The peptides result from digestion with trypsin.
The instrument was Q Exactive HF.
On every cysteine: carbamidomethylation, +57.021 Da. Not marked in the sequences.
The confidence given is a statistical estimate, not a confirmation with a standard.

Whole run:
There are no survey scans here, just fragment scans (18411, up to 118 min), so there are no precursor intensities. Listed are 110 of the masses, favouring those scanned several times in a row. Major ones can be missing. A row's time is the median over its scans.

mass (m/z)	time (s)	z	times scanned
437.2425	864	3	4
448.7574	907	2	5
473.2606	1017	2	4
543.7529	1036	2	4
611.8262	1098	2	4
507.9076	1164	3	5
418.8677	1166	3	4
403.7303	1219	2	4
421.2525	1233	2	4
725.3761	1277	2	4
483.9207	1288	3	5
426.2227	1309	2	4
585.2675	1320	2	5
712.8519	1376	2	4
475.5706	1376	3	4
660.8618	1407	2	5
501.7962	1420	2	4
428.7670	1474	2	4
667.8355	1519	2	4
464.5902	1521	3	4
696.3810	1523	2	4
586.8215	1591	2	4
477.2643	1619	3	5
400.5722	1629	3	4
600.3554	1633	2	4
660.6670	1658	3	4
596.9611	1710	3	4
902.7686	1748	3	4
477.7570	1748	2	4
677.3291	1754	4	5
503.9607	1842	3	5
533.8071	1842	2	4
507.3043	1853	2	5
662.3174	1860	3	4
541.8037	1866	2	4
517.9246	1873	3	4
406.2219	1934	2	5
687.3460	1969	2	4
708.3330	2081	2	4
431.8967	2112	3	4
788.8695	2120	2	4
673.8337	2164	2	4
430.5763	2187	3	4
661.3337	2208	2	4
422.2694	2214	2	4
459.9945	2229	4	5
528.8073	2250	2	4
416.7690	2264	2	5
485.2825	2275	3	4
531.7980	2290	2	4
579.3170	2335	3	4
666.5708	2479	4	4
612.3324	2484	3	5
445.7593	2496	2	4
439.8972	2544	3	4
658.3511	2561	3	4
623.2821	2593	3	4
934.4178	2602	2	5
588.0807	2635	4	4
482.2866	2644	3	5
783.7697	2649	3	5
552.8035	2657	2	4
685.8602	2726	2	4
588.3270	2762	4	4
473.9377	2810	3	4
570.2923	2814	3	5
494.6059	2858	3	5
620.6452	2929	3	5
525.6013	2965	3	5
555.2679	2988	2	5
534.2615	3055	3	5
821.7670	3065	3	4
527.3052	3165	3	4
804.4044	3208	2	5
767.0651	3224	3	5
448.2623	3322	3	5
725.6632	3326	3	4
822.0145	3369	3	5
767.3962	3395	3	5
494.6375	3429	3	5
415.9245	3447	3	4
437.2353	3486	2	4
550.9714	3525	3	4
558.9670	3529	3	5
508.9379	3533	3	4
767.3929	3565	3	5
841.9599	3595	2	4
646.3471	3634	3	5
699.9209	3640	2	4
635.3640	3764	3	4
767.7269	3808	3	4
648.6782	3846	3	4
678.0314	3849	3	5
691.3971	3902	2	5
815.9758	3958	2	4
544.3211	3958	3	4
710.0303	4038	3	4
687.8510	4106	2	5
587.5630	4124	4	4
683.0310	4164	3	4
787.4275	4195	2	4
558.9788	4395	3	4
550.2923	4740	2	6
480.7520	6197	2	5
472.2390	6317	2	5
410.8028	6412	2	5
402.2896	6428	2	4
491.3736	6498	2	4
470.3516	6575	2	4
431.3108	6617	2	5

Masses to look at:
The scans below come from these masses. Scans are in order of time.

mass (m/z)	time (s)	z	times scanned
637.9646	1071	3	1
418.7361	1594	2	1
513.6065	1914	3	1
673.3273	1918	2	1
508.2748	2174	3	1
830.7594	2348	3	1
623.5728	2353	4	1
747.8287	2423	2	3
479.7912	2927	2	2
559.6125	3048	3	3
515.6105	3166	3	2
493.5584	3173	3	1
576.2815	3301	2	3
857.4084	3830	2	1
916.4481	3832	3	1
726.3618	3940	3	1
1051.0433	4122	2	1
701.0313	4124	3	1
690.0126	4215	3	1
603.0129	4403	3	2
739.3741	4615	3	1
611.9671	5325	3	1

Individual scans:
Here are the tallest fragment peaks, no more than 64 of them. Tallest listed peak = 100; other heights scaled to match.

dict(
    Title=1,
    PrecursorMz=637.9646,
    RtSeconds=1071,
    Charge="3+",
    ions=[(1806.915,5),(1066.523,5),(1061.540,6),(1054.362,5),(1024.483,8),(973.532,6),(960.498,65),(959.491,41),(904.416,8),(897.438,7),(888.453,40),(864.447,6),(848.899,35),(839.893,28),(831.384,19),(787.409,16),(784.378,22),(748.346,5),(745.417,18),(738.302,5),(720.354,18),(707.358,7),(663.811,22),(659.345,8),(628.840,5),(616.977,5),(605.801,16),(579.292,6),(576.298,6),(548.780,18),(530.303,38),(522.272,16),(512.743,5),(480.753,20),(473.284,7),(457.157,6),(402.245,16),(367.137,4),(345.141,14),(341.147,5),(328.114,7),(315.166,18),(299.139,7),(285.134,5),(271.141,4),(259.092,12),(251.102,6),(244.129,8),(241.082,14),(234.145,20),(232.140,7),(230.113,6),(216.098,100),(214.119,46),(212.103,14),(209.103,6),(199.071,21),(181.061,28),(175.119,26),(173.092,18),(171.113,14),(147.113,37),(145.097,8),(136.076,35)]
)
Shortlist:
  SQEEIDNHATQEGAGLGR | secure
Marked peaks: int(AT-CO) = 145.097; int(GL) = 171.113; int(AT) = 173.092; y1 = 175.119; b2-NH3 = 199.071; int(HA) = 209.103; int(TQ-H2O) = 212.103; b2 = 216.098; int(TQ) = 230.113; y2 = 232.140; int(EE-H2O) = 241.082; int(EE) = 259.092; b3-NH3 = 328.114; b3 = 345.141; int(DNH) = 367.137; y4 = 402.245; b4-NH3 = 457.157; y5 = 473.284; y6 = 530.303; y11++ = 548.780; y12++ = 605.801; y7 = 659.345; y15++ = 784.378; y8 = 787.409; y16-H2O++ = 839.893; y16++ = 848.899; y9 = 888.453; y17-NH3++ = 904.416; y10 = 959.491

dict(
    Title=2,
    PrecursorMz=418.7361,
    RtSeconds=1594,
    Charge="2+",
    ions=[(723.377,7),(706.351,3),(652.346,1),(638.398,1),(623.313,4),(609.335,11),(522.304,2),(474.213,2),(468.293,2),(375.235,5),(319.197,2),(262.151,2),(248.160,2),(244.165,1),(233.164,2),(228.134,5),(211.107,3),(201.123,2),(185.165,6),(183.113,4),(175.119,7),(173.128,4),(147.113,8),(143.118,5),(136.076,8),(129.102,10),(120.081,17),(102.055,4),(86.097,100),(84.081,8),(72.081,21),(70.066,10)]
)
Shortlist:
  INSFLSR | secure
Marked peaks: Imm-L/I = 86.097; Imm-F = 120.081; int(LS-CO) = 173.128; y1 = 175.119; int(LS-H2O) = 183.113; int(LS) = 201.123; b2-NH3 = 211.107; b2 = 228.134; y2 = 262.151; y3 = 375.235; y4 = 522.304; y5 = 609.335; y6-NH3 = 706.351; y6 = 723.377

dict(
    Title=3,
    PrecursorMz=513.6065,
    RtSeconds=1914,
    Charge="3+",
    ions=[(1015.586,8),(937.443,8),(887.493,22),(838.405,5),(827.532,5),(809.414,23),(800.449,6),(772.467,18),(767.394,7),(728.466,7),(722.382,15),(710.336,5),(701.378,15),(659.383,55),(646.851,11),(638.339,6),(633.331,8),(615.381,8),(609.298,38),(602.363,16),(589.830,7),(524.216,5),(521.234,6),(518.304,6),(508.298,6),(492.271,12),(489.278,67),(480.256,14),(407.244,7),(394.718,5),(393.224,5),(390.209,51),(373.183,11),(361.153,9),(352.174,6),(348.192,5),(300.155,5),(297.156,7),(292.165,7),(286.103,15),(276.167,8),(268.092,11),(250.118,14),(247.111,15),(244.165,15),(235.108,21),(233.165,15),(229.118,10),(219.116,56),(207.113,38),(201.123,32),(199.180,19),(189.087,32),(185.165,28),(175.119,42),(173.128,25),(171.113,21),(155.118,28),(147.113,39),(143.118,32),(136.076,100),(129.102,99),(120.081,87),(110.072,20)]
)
Shortlist:
  M(+15.99)VNYKDLGLVNTR | secure
Marked peaks: Imm-Y = 136.076; y1 = 175.119; a2 = 219.116; b2 = 247.111; y2 = 276.167; b3-CH4SO = 297.156; b3 = 361.153; y3-NH3 = 373.183; y3 = 390.209; y4 = 489.278; precursor-CH4SO+++ = 492.271; y9++ = 508.298; int(NYKD) = 521.234; b4 = 524.216; y10++ = 589.830; y5 = 602.363; y11-NH3++ = 638.339; y11++ = 646.851; y6 = 659.383; y7 = 772.467; y8 = 887.493; b8 = 937.443; y9 = 1015.586

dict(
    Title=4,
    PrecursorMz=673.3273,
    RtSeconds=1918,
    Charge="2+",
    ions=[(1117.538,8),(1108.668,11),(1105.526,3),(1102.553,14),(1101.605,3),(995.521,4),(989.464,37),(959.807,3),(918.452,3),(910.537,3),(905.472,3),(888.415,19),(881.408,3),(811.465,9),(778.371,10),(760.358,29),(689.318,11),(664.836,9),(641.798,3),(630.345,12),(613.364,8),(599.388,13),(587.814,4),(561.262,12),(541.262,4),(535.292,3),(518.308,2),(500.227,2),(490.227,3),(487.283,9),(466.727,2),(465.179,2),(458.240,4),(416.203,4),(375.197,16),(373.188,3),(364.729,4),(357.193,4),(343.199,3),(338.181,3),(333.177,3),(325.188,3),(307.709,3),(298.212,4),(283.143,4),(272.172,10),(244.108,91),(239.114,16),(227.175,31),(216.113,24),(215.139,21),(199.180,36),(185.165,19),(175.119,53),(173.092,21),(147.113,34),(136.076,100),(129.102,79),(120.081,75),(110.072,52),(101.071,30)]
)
Shortlist:
  GWLTQAQADEAR | secure
Marked peaks: Imm-Q = 101.071; y1 = 175.119; a2 = 216.113; b2 = 244.108; int(LTQ-H2O) = 325.188; int(LTQ) = 343.199; b3 = 357.193; y3 = 375.197; b4 = 458.240; y4 = 490.227; y5 = 561.262; y6 = 689.318; y7 = 760.358; y8 = 888.415; y9 = 989.464; y10 = 1102.553

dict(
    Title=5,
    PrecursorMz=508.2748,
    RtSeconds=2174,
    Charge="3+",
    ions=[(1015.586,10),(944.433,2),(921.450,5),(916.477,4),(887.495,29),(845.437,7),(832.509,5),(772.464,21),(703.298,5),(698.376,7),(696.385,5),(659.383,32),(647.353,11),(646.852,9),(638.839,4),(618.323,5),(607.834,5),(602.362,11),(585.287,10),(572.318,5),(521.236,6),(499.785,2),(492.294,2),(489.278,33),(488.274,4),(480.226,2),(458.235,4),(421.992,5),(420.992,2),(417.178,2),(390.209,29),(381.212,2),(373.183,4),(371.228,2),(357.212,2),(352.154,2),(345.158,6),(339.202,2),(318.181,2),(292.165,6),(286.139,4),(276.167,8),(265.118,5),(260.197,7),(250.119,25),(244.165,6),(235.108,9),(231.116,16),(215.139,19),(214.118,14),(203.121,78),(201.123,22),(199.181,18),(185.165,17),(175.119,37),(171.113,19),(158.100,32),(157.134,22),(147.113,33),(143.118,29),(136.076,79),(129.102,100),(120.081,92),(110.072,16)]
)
Compared with scan 3, this peptide measures about 16.00 Da lighter. The peaks in common include scan 3's y3, y4, y5, y6, y7, y8, y9 and y11++. Shifted by that mass: scan 3's b2 to 231.116, b3 to 345.158, b8 to 921.450.
Shortlist:
  MVNYKDLGLVNTR | secure
Marked peaks: Imm-Y = 136.076; int(LG-CO) = 143.118; int(LG) = 171.113; y1 = 175.119; a2 = 203.121; int(VN) = 214.118; b2 = 231.116; y2 = 276.167; int(DLG) = 286.139; int(YK) = 292.165; b3 = 345.158; int(KDL) = 357.212; y3-NH3 = 373.183; y3 = 390.209; y4 = 489.278; y9-NH3++ = 499.785; int(NYKD) = 521.236; y5 = 602.362; y11++ = 646.852; y11++ M+1 = 647.353; y6 = 659.383; y12++ = 696.385; y7 = 772.464; y8 = 887.495; b8 = 921.450; y9 = 1015.586

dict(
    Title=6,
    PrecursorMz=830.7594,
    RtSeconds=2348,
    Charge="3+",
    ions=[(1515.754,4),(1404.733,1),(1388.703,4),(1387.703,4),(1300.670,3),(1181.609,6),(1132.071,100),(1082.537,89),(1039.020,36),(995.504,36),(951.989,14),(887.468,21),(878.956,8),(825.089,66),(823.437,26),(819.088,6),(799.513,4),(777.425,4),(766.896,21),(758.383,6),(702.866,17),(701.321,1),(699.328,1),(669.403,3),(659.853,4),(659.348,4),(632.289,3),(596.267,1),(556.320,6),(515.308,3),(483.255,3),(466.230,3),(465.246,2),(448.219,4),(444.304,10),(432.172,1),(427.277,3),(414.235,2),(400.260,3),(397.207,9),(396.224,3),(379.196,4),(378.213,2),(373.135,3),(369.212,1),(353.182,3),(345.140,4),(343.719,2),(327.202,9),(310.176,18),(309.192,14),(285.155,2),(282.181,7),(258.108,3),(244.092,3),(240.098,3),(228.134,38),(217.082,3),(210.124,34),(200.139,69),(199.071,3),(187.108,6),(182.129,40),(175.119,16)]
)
Shortlist:
  QVVSSSEQLQSCQTEIIELRR | secure
Marked peaks: y1 = 175.119; int(VS) = 187.108; int(SE-H2O) = 199.071; a2 = 200.139; b2-H2O = 210.124; int(SE) = 217.082; b2 = 228.134; int(EQ-H2O) = 240.098; int(EQ) = 258.108; b3-H2O = 309.192; b3-NH3 = 310.176; b3 = 327.202; y5++ = 343.719; int(SEQ) = 345.140; b4-H2O = 396.224; b4-NH3 = 397.207; y6++ = 400.260; b4 = 414.235; y3-NH3 = 427.277; int(SSEQ) = 432.172; y3 = 444.304; b5-H2O = 483.255; y8++ = 515.308; y4-NH3 = 556.320; y10++ = 659.348; y10++ M+1 = 659.853; y5-NH3 = 669.403; b7-H2O = 699.328; y11++ = 702.866; y12-NH3++ = 758.383; y12++ = 766.896; y6 = 799.513; y13++ = 823.437; precursor-NH3+++ = 825.089; y14-NH3++ = 878.956; y14++ = 887.468; y15++ = 951.989; y16++ = 995.504; y17++ = 1039.020; y18++ = 1082.537; y19++ = 1132.071; y20++ = 1181.609; y10-NH3 = 1300.670; y11-NH3 = 1387.703; y11-NH3 M+1 = 1388.703; y11 = 1404.733; y12-NH3 = 1515.754

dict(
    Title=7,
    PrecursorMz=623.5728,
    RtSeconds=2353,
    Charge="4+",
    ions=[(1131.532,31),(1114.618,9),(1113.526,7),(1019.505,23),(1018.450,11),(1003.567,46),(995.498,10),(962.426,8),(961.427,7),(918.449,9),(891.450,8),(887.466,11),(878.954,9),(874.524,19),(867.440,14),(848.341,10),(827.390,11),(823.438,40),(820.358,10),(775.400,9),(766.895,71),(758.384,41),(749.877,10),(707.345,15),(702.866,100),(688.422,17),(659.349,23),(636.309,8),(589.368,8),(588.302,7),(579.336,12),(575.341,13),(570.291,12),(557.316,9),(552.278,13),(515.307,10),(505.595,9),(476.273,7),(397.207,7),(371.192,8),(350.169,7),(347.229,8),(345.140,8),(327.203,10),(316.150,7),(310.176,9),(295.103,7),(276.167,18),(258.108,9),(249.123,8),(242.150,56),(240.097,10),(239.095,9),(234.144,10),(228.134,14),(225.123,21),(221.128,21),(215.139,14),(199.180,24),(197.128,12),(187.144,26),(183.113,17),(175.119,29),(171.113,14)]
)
Shortlist:
  QVVSSSEQLQSCQTEIIELRR isolated at M+1 | secure
Marked peaks: y1 = 175.119; b2 = 228.134; b3-NH3 = 310.176; b3 = 327.203; int(SEQ) = 345.140; int(EQL) = 371.192; b4-NH3 = 397.207; y8++ = 515.307; b6-H2O = 570.291; y9++ = 579.336; b6 = 588.302; y10++ = 659.349; y11++ = 702.866; y12-NH3++ = 758.384; y12++ = 766.895; y13++ = 823.438; b8-H2O = 827.390; y14-NH3++ = 878.954; y14++ = 887.466; y16++ = 995.498

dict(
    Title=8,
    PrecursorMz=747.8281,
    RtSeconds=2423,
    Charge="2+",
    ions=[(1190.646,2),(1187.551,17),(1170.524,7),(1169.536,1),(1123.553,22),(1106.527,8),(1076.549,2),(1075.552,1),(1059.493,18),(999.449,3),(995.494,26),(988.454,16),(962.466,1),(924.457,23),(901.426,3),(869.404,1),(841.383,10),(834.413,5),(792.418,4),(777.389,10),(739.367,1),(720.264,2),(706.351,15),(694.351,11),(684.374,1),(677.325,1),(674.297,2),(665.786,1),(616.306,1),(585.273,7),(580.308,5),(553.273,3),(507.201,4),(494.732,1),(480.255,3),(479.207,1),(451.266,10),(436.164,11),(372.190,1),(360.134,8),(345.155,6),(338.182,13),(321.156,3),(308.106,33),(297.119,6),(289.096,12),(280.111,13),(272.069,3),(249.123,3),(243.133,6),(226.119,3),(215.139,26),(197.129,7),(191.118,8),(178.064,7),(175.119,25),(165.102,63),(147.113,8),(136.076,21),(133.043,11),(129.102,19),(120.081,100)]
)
Shortlist:
  FCQAFM(+15.99)NELYR | secure
Marked peaks: Imm-F = 120.081; Imm-C(cam) = 133.043; Imm-Y = 136.076; y1 = 175.119; int(EL-CO) = 215.139; int(EL) = 243.133; a2 = 280.111; int(CQ) = 289.096; b2 = 308.106; y2-NH3 = 321.156; y2 = 338.182; int(CQA) = 360.134; b3 = 436.164; y3 = 451.266; a4 = 479.207; y7++ = 494.732; b4 = 507.201; y4 = 580.308; y9-H2O++ = 585.273; y10-NH3++ = 665.786; y10++ = 674.297; y5-NH3 = 677.325; y5 = 694.351; y6-CH4SO = 777.389; y6 = 841.383; y7-CH4SO = 924.457; y7 = 988.454; y8-CH4SO = 995.494; y8 = 1059.493; y9-CH4SO = 1123.553; y9-H2O = 1169.536; y9-NH3 = 1170.524; y9 = 1187.551

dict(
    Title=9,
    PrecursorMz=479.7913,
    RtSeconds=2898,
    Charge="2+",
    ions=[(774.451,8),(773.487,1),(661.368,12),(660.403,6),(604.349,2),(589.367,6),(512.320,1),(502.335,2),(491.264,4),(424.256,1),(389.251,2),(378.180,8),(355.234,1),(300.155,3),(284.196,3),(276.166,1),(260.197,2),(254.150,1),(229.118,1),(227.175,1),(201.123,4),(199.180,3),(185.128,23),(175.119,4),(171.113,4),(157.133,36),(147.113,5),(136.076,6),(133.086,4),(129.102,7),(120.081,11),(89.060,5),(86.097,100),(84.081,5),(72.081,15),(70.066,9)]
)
Shortlist:
  ALLGLICAK | secure
Marked peaks: Imm-K-NH3 = 84.081; Imm-L/I = 86.097; y1-H2O = 129.102; y1 = 147.113; a2 = 157.133; int(LG) = 171.113; b2 = 185.128; int(LL-CO) = 199.180; y2-NH3 = 201.123; int(LL) = 227.175; int(LLG) = 284.196; b4 = 355.234; y3 = 378.180; y4 = 491.264; y5 = 604.349; y6 = 661.368; y7 = 774.451

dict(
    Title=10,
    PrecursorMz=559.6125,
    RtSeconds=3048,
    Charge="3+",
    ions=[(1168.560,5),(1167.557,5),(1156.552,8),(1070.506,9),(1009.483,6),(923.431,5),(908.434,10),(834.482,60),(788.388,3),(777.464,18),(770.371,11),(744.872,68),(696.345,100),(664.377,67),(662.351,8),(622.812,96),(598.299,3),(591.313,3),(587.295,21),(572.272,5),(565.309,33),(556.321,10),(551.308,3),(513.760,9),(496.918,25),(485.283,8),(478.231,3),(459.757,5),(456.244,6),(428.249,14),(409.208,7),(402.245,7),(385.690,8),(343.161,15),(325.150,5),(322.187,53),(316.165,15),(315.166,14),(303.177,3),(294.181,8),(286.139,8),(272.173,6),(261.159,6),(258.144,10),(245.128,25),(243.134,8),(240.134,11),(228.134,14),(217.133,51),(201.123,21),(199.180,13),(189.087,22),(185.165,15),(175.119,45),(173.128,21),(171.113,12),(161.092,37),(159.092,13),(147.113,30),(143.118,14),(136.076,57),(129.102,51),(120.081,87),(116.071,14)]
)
Shortlist:
  TSPFAFTGNRFEFR | secure
Marked peaks: Imm-F = 120.081; a2 = 161.092; y1 = 175.119; b2 = 189.087; int(PF-CO) = 217.133; int(PF) = 245.128; a3 = 258.144; b3 = 286.139; int(PFA) = 316.165; y2 = 322.187; y12+++ = 496.918; y8++ = 513.760; y9++ = 587.295; y4 = 598.299; y10++ = 622.812; y11++ = 696.345; y12++ = 744.872; y13++ = 788.388; y7-NH3 = 908.434; b9 = 923.431; y8-NH3 = 1009.483; y9-NH3 = 1156.552

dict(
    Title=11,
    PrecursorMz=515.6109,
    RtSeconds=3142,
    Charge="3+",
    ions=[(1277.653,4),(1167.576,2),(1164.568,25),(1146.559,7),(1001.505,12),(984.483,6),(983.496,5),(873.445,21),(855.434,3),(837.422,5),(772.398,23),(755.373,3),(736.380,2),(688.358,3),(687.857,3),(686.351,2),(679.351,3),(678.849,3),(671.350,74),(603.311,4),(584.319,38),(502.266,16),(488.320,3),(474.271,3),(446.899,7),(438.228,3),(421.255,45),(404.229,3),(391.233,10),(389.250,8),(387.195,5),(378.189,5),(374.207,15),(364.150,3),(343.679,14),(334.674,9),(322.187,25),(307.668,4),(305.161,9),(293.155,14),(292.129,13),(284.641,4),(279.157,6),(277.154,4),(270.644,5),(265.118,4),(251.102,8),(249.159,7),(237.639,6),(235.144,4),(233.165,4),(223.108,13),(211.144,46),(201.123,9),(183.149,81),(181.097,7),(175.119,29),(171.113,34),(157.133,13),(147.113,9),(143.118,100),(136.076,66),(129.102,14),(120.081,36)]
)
Shortlist:
  AVPIYQTTSYVFR | secure
Marked peaks: Imm-F = 120.081; Imm-Y = 136.076; a2 = 143.118; b2 = 171.113; y1 = 175.119; int(PI-CO) = 183.149; int(PI) = 211.144; int(SY-CO) = 223.108; int(IY-CO) = 249.159; int(SY) = 251.102; int(IY) = 277.154; int(YQ) = 292.129; y2-NH3 = 305.161; y2 = 322.187; int(PIY) = 374.207; y6-NH3++ = 378.189; y3-NH3 = 404.229; y3 = 421.255; int(PIYQ) = 502.266; y4 = 584.319; int(PIYQT) = 603.311; y5 = 671.350; y11-H2O++ = 678.849; y11-H2O++ M+1 = 679.351; y11++ = 687.857; y11++ M+1 = 688.358; y6-NH3 = 755.373; y6 = 772.398; y7-H2O = 855.434; y7 = 873.445; y8-H2O = 983.496; y8-NH3 = 984.483; y8 = 1001.505; y9-H2O = 1146.559; y9 = 1164.568; y10 = 1277.653

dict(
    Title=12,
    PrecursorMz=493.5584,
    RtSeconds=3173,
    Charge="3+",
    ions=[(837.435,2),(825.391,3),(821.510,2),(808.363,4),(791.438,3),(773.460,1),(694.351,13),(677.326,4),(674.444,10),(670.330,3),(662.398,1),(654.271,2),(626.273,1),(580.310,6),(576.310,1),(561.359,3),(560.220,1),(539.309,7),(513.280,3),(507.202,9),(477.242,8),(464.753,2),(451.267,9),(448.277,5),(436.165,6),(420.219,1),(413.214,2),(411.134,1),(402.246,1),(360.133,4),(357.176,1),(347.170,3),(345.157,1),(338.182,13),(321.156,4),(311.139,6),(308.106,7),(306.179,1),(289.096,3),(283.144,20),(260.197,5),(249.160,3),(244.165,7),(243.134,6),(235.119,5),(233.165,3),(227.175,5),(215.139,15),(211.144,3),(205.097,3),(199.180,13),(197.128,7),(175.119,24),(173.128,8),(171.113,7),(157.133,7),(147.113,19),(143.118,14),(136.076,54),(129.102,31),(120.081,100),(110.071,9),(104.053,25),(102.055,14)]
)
Relative to scan 8, this peptide measures about 15.99 Da lighter. Recurring here: that scan's b2, b3, b4, y1, y2, y3, y4 and y5. Moved by the same mass: scan 8's y6 to 825.391.
Shortlist:
  FCQAFMNELYR | secure
Marked peaks: Imm-E = 102.055; Imm-M = 104.053; Imm-F = 120.081; Imm-Y = 136.076; y1 = 175.119; int(EL-CO) = 215.139; int(EL) = 243.134; int(CQ) = 289.096; b2 = 308.106; y2-NH3 = 321.156; y2 = 338.182; int(QAF) = 347.170; int(NEL) = 357.176; int(CQA) = 360.133; b3 = 436.165; y3 = 451.267; b4 = 507.202; y4 = 580.310; a5 = 626.273; b5 = 654.271; y5-NH3 = 677.326; y5 = 694.351; y6-NH3 = 808.363; y6 = 825.391

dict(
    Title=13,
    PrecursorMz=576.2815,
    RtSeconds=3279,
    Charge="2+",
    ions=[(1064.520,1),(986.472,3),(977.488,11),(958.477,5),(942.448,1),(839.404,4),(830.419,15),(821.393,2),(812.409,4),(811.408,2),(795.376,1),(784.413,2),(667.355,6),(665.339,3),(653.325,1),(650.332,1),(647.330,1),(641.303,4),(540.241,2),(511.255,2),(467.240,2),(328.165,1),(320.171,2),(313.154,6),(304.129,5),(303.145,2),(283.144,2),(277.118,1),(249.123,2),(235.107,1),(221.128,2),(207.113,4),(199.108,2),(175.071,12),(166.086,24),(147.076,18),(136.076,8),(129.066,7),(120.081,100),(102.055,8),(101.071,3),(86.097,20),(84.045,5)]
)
Shortlist:
  SSFYRPTFF | secure
Marked peaks: Imm-F = 120.081; Imm-Y = 136.076; a2 = 147.076; y1 = 166.086; b2 = 175.071; int(PT) = 199.108; int(SF-CO) = 207.113; int(TF-CO) = 221.128; int(SF) = 235.107; int(TF) = 249.123; b3-H2O = 304.129; y2 = 313.154; int(YR) = 320.171; int(FYR) = 467.240; y4 = 511.255; b5 = 641.303; y5-NH3 = 650.332; y5 = 667.355; a7 = 811.408; y6-H2O = 812.409; b7-H2O = 821.393; y6 = 830.419; b7 = 839.404; a8 = 958.477; y7 = 977.488; b8 = 986.472; y8 = 1064.520

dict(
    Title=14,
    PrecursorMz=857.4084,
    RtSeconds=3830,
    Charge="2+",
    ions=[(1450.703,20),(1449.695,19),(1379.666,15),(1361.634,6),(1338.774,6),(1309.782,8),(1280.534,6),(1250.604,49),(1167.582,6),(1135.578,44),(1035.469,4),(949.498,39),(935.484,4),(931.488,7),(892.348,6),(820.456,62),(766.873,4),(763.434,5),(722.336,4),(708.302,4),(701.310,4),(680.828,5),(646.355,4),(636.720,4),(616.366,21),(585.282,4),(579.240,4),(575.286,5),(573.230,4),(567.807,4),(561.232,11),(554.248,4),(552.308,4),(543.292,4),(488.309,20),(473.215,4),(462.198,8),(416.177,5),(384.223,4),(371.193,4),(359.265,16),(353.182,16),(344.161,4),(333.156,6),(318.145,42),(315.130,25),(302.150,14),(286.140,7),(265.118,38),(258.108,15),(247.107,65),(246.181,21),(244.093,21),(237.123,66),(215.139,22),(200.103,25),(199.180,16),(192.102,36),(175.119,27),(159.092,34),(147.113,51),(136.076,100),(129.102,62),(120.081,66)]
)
Shortlist:
  YTAQDWEGFQELVK | secure
Marked peaks: Imm-F = 120.081; y1-H2O = 129.102; Imm-Y = 136.076; y1 = 147.113; Imm-W = 159.092; int(AQ) = 200.103; a2 = 237.123; int(QD) = 244.093; y2 = 246.181; b2-H2O = 247.107; int(QE) = 258.108; b2 = 265.118; int(AQD) = 315.130; b3-H2O = 318.145; int(GFQ) = 333.156; int(QEL-H2O) = 353.182; y3 = 359.265; int(QEL) = 371.193; int(TAQD) = 416.177; int(EGFQ) = 462.198; y4 = 488.309; b5-H2O = 561.232; b5 = 579.240; y5 = 616.366; y11-H2O++ = 680.828; y6 = 763.434; y13-H2O++ = 766.873; y7 = 820.456; y8-H2O = 931.488; y8 = 949.498; y9 = 1135.578; y10 = 1250.604; y11-NH3 = 1361.634; y12 = 1449.695; y12 M+1 = 1450.703

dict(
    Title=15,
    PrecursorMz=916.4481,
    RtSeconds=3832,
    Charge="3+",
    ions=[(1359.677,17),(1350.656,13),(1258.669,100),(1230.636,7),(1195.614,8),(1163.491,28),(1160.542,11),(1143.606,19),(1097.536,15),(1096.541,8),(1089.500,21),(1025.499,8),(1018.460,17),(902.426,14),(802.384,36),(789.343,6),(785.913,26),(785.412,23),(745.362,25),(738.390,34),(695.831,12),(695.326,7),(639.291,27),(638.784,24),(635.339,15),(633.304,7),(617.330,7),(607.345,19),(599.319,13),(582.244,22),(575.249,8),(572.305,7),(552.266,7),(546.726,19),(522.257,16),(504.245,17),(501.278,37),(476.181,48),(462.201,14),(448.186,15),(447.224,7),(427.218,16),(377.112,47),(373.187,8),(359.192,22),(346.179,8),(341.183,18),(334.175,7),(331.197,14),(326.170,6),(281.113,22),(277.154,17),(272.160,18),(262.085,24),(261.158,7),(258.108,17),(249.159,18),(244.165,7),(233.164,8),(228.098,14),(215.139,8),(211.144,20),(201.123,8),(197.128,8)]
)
Shortlist:
  NM(+15.99)VTGAAQMDGAILVVAATDGPM(+15.99)PQTR | probable
Marked peaks: b2 = 262.085; y6++ = 373.187; b4 = 462.201; y4 = 501.278; y7-CH4SO = 738.390; y6 = 745.362; b8 = 789.343; y7 = 802.384; y9 = 1018.460; y10-CH4SO = 1025.499; y10 = 1089.500; y11-CH4SO = 1096.541; y11 = 1160.542; b12 = 1163.491

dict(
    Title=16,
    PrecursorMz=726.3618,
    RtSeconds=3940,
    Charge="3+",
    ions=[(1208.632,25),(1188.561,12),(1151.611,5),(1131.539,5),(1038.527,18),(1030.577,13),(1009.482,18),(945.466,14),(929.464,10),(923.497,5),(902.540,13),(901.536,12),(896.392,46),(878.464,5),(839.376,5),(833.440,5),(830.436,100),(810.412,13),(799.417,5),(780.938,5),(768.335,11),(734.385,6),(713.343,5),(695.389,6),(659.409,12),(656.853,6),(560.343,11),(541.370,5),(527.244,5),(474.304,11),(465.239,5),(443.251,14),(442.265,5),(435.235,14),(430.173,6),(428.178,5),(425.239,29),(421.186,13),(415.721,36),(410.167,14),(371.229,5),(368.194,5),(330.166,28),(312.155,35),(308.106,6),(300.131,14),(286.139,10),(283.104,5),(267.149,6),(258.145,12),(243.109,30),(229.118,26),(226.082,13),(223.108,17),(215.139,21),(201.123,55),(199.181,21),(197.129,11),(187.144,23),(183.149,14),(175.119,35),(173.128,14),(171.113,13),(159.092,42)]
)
Shortlist:
  ETNTVSVIAAGWDPGSDSIVR isolated at M+3 | probable
Marked peaks: Imm-W = 159.092; y1 = 175.119; int(SVIA) = 371.229; y8++ = 415.721; b4-H2O = 428.178; int(AGWD) = 430.173; y4 = 474.304; b5-H2O = 527.244; b7-H2O = 713.343; y8 = 830.436; y9 = 945.466; y10 = 1131.539; y11 = 1188.561

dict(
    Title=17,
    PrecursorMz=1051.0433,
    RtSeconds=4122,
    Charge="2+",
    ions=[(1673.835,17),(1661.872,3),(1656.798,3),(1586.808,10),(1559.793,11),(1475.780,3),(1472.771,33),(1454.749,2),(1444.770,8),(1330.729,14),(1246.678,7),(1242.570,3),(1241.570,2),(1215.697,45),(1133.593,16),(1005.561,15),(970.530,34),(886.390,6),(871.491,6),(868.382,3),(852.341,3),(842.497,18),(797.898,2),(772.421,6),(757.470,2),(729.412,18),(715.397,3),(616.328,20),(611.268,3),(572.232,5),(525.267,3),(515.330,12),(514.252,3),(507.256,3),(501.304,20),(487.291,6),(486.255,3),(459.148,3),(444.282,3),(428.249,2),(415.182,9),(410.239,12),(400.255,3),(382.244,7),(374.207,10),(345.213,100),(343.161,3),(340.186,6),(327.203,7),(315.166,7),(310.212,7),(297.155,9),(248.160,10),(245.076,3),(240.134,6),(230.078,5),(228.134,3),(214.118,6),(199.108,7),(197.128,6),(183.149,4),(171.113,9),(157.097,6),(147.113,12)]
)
Shortlist:
  GVGTLNDNDPLYIIDGVPTK | secure
Marked peaks: y1 = 147.113; b2 = 157.097; int(PT-CO) = 171.113; int(VP) = 197.128; int(PT) = 199.108; b3 = 214.118; int(LN) = 228.134; int(ND) = 230.078; y2 = 248.160; b4-H2O = 297.155; b4 = 315.166; y3-H2O = 327.203; int(LND) = 343.161; y3 = 345.213; int(PLY) = 374.207; a5 = 400.255; b5-H2O = 410.239; b5 = 428.249; y4 = 444.282; int(NDND) = 459.148; int(PLYI) = 487.291; y5 = 501.304; b6-NH3 = 525.267; y6 = 616.328; int(PLYIID) = 715.397; y7 = 729.412; y8 = 842.497; b9-H2O = 868.382; b9 = 886.390; y9 = 1005.561; y11 = 1215.697; b12-H2O = 1241.570; b12-NH3 = 1242.570; y12 = 1330.729; y13 = 1444.770; y14 = 1559.793; y15-NH3 = 1656.798; y15 = 1673.835

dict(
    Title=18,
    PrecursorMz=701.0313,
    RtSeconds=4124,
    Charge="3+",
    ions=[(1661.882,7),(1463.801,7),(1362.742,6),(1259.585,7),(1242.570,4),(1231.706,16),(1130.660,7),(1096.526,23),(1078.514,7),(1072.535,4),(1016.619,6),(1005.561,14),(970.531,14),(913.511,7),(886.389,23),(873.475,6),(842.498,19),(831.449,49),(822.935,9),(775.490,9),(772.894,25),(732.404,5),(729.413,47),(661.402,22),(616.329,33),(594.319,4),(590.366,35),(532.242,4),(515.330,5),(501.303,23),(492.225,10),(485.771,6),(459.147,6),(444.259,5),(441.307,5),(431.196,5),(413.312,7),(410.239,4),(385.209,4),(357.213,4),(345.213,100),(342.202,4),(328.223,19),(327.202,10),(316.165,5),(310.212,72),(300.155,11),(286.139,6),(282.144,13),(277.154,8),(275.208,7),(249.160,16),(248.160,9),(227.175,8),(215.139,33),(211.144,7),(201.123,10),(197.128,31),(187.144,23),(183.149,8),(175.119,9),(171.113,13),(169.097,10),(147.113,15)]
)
Same neutral mass as scan 17, in a different charge state and at about the same time. The peaks in common include scan 17's y1, y2, y3, y5, y6, y7, y8 and y9.
Shortlist:
  GVGTLNDNDPLYIIDGVPTK | probable
Marked peaks: y1 = 147.113; y2 = 248.160; int(IDG) = 286.139; y6-NH3++ = 300.155; y3-H2O = 327.202; int(IID) = 342.202; y3 = 345.213; int(IDGV) = 385.209; b5-H2O = 410.239; int(NDND) = 459.147; y5 = 501.303; y6 = 616.329; y7 = 729.413; y8 = 842.498; b9 = 886.389; y9 = 1005.561; b11-H2O = 1078.514; b11 = 1096.526; b12-NH3 = 1242.570; b12 = 1259.585

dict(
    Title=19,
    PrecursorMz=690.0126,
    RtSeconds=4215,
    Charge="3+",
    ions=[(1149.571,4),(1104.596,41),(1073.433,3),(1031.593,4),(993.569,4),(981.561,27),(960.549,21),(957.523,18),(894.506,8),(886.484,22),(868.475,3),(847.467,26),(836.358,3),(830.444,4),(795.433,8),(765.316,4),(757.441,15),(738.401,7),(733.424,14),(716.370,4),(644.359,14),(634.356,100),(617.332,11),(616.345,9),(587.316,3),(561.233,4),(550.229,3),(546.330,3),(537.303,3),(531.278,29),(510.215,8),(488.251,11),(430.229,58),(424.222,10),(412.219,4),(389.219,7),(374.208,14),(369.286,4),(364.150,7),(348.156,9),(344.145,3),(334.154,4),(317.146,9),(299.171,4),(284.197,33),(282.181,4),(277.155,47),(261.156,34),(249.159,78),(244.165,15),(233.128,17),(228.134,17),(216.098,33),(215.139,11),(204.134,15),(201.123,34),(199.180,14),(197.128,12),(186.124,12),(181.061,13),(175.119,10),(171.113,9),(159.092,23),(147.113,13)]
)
Shortlist:
  SQTDFWANSAINVPYLNK | secure
Marked peaks: y1 = 147.113; Imm-W = 159.092; b2 = 216.098; y2 = 261.156; int(AIN) = 299.171; b3 = 317.146; int(TDF) = 364.150; int(PYL) = 374.208; int(PYLN) = 488.251; y4 = 537.303; int(TDFW) = 550.229; b5-H2O = 561.233; y5-NH3 = 617.332; y5 = 634.356; y6 = 733.424; b6 = 765.316; y7-NH3 = 830.444; b7 = 836.358; y7 = 847.467; y8 = 960.549; y9 = 1031.593

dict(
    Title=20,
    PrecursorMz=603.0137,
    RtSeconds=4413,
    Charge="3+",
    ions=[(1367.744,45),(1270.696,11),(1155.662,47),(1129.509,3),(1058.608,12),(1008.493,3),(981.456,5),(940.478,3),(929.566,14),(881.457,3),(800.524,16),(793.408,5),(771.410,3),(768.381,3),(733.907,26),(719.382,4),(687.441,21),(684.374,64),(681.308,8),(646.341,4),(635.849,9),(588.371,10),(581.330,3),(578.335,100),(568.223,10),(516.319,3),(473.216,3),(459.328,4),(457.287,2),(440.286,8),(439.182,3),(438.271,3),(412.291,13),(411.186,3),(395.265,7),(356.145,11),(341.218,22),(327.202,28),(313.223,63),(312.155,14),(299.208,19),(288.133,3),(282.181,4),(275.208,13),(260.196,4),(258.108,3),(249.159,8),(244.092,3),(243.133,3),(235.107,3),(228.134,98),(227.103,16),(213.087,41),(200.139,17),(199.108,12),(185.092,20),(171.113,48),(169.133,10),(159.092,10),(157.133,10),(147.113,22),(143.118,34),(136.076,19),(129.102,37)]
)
Shortlist:
  LGGIVPDPEEIVEALKK | secure
Marked peaks: y1-H2O = 129.102; a2 = 143.118; y1 = 147.113; b2 = 171.113; int(PD-CO) = 185.092; int(PE-CO) = 199.108; a3 = 200.139; int(PD) = 213.087; int(PE) = 227.103; b3 = 228.134; int(EI) = 243.133; y2 = 275.208; int(VPD) = 312.155; a4 = 313.223; int(GGIV) = 327.202; b4 = 341.218; int(PEE) = 356.145; a5 = 412.291; int(PDPE) = 439.182; b5 = 440.286; y4 = 459.328; int(PDPEE) = 568.223; y10++ = 578.335; y5 = 588.371; y11++ = 635.849; int(PDPEEI) = 681.308; y12++ = 684.374; y6 = 687.441; y13++ = 733.907; y7 = 800.524; y8 = 929.566; y9 = 1058.608; y10 = 1155.662; y11 = 1270.696; y12 = 1367.744

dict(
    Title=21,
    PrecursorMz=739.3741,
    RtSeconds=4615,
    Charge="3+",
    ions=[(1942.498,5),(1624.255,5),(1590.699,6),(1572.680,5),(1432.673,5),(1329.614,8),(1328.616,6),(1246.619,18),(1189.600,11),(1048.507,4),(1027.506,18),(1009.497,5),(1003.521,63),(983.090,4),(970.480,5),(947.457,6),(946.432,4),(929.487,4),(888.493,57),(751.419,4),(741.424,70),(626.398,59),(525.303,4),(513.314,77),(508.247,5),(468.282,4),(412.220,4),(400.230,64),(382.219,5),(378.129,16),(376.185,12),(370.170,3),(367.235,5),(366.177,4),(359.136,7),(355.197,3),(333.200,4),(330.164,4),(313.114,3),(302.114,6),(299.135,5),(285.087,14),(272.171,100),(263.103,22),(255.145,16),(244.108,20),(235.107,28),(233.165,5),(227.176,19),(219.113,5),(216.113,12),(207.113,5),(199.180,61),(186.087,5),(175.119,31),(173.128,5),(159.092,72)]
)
Shortlist:
  LIGTTGPNSEGWDFDLLQPR | secure
Marked peaks: Imm-W = 159.092; y1 = 175.119; a2 = 199.180; int(GW-CO) = 216.113; b2 = 227.176; int(DF-CO) = 235.107; int(GW) = 244.108; y2-NH3 = 255.145; int(DF) = 263.103; y2 = 272.171; int(PNS) = 299.135; int(WD) = 302.114; int(GWD) = 359.136; b4-H2O = 367.235; int(TGPN) = 370.170; int(FDL) = 376.185; int(DFD) = 378.129; y3-H2O = 382.219; y3 = 400.230; b5-H2O = 468.282; y4 = 513.314; b6-H2O = 525.303; y5 = 626.398; y6 = 741.424; y7 = 888.493; b10 = 970.480; y8 = 1003.521; b11-H2O = 1009.497; b11 = 1027.506; y9 = 1189.600; y10 = 1246.619; b13 = 1328.616; b13 M+1 = 1329.614; b15 = 1590.699

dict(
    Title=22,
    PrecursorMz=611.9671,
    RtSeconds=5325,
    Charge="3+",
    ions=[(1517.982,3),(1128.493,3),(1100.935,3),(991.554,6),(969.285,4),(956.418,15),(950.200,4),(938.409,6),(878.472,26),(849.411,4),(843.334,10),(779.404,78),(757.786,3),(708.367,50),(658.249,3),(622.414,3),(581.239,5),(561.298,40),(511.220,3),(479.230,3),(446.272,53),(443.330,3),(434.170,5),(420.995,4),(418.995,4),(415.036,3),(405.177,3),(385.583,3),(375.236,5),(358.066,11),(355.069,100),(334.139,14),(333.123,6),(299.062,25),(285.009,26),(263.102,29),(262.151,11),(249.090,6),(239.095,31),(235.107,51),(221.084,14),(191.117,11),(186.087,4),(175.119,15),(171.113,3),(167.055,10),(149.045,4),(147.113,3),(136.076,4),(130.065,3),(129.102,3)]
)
Shortlist:
  DFFTM(+15.99)GQLVAFDALSR | secure
Marked peaks: int(VA) = 171.113; y1 = 175.119; int(GQ) = 186.087; a2 = 235.107; int(TM(+15.99)) = 249.090; y2 = 262.151; b2 = 263.102; int(M(+15.99)GQ) = 333.123; int(AFD) = 334.139; y3 = 375.236; int(AFDA) = 405.177; int(TM(+15.99)GQ) = 434.170; y4 = 446.272; b4 = 511.220; y5 = 561.298; b5 = 658.249; y6 = 708.367; y7 = 779.404; b7 = 843.334; y8 = 878.472; b8-H2O = 938.409; b8 = 956.418; y9 = 991.554

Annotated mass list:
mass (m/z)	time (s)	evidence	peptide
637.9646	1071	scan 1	SQEEIDNHATQEGAGLGR
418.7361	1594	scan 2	INSFLSR
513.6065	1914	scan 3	M(+15.99)VNYKDLGLVNTR
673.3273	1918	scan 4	GWLTQAQADEAR
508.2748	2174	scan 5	MVNYKDLGLVNTR
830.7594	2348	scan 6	QVVSSSEQLQSCQTEIIELRR
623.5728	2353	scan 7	QVVSSSEQLQSCQTEIIELRR isolated at M+1
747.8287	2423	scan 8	FCQAFM(+15.99)NELYR
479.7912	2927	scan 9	ALLGLICAK
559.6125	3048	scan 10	TSPFAFTGNRFEFR
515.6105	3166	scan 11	AVPIYQTTSYVFR
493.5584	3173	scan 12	FCQAFMNELYR
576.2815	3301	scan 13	SSFYRPTFF
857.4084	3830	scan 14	YTAQDWEGFQELVK
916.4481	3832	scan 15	NM(+15.99)VTGAAQMDGAILVVAATDGPM(+15.99)PQTR
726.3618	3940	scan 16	ETNTVSVIAAGWDPGSDSIVR isolated at M+3
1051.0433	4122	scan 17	GVGTLNDNDPLYIIDGVPTK
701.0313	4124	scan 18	GVGTLNDNDPLYIIDGVPTK
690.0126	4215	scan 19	SQTDFWANSAINVPYLNK
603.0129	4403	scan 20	LGGIVPDPEEIVEALKK
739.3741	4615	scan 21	LIGTTGPNSEGWDFDLLQPR
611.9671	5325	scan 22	DFFTM(+15.99)GQLVAFDALSR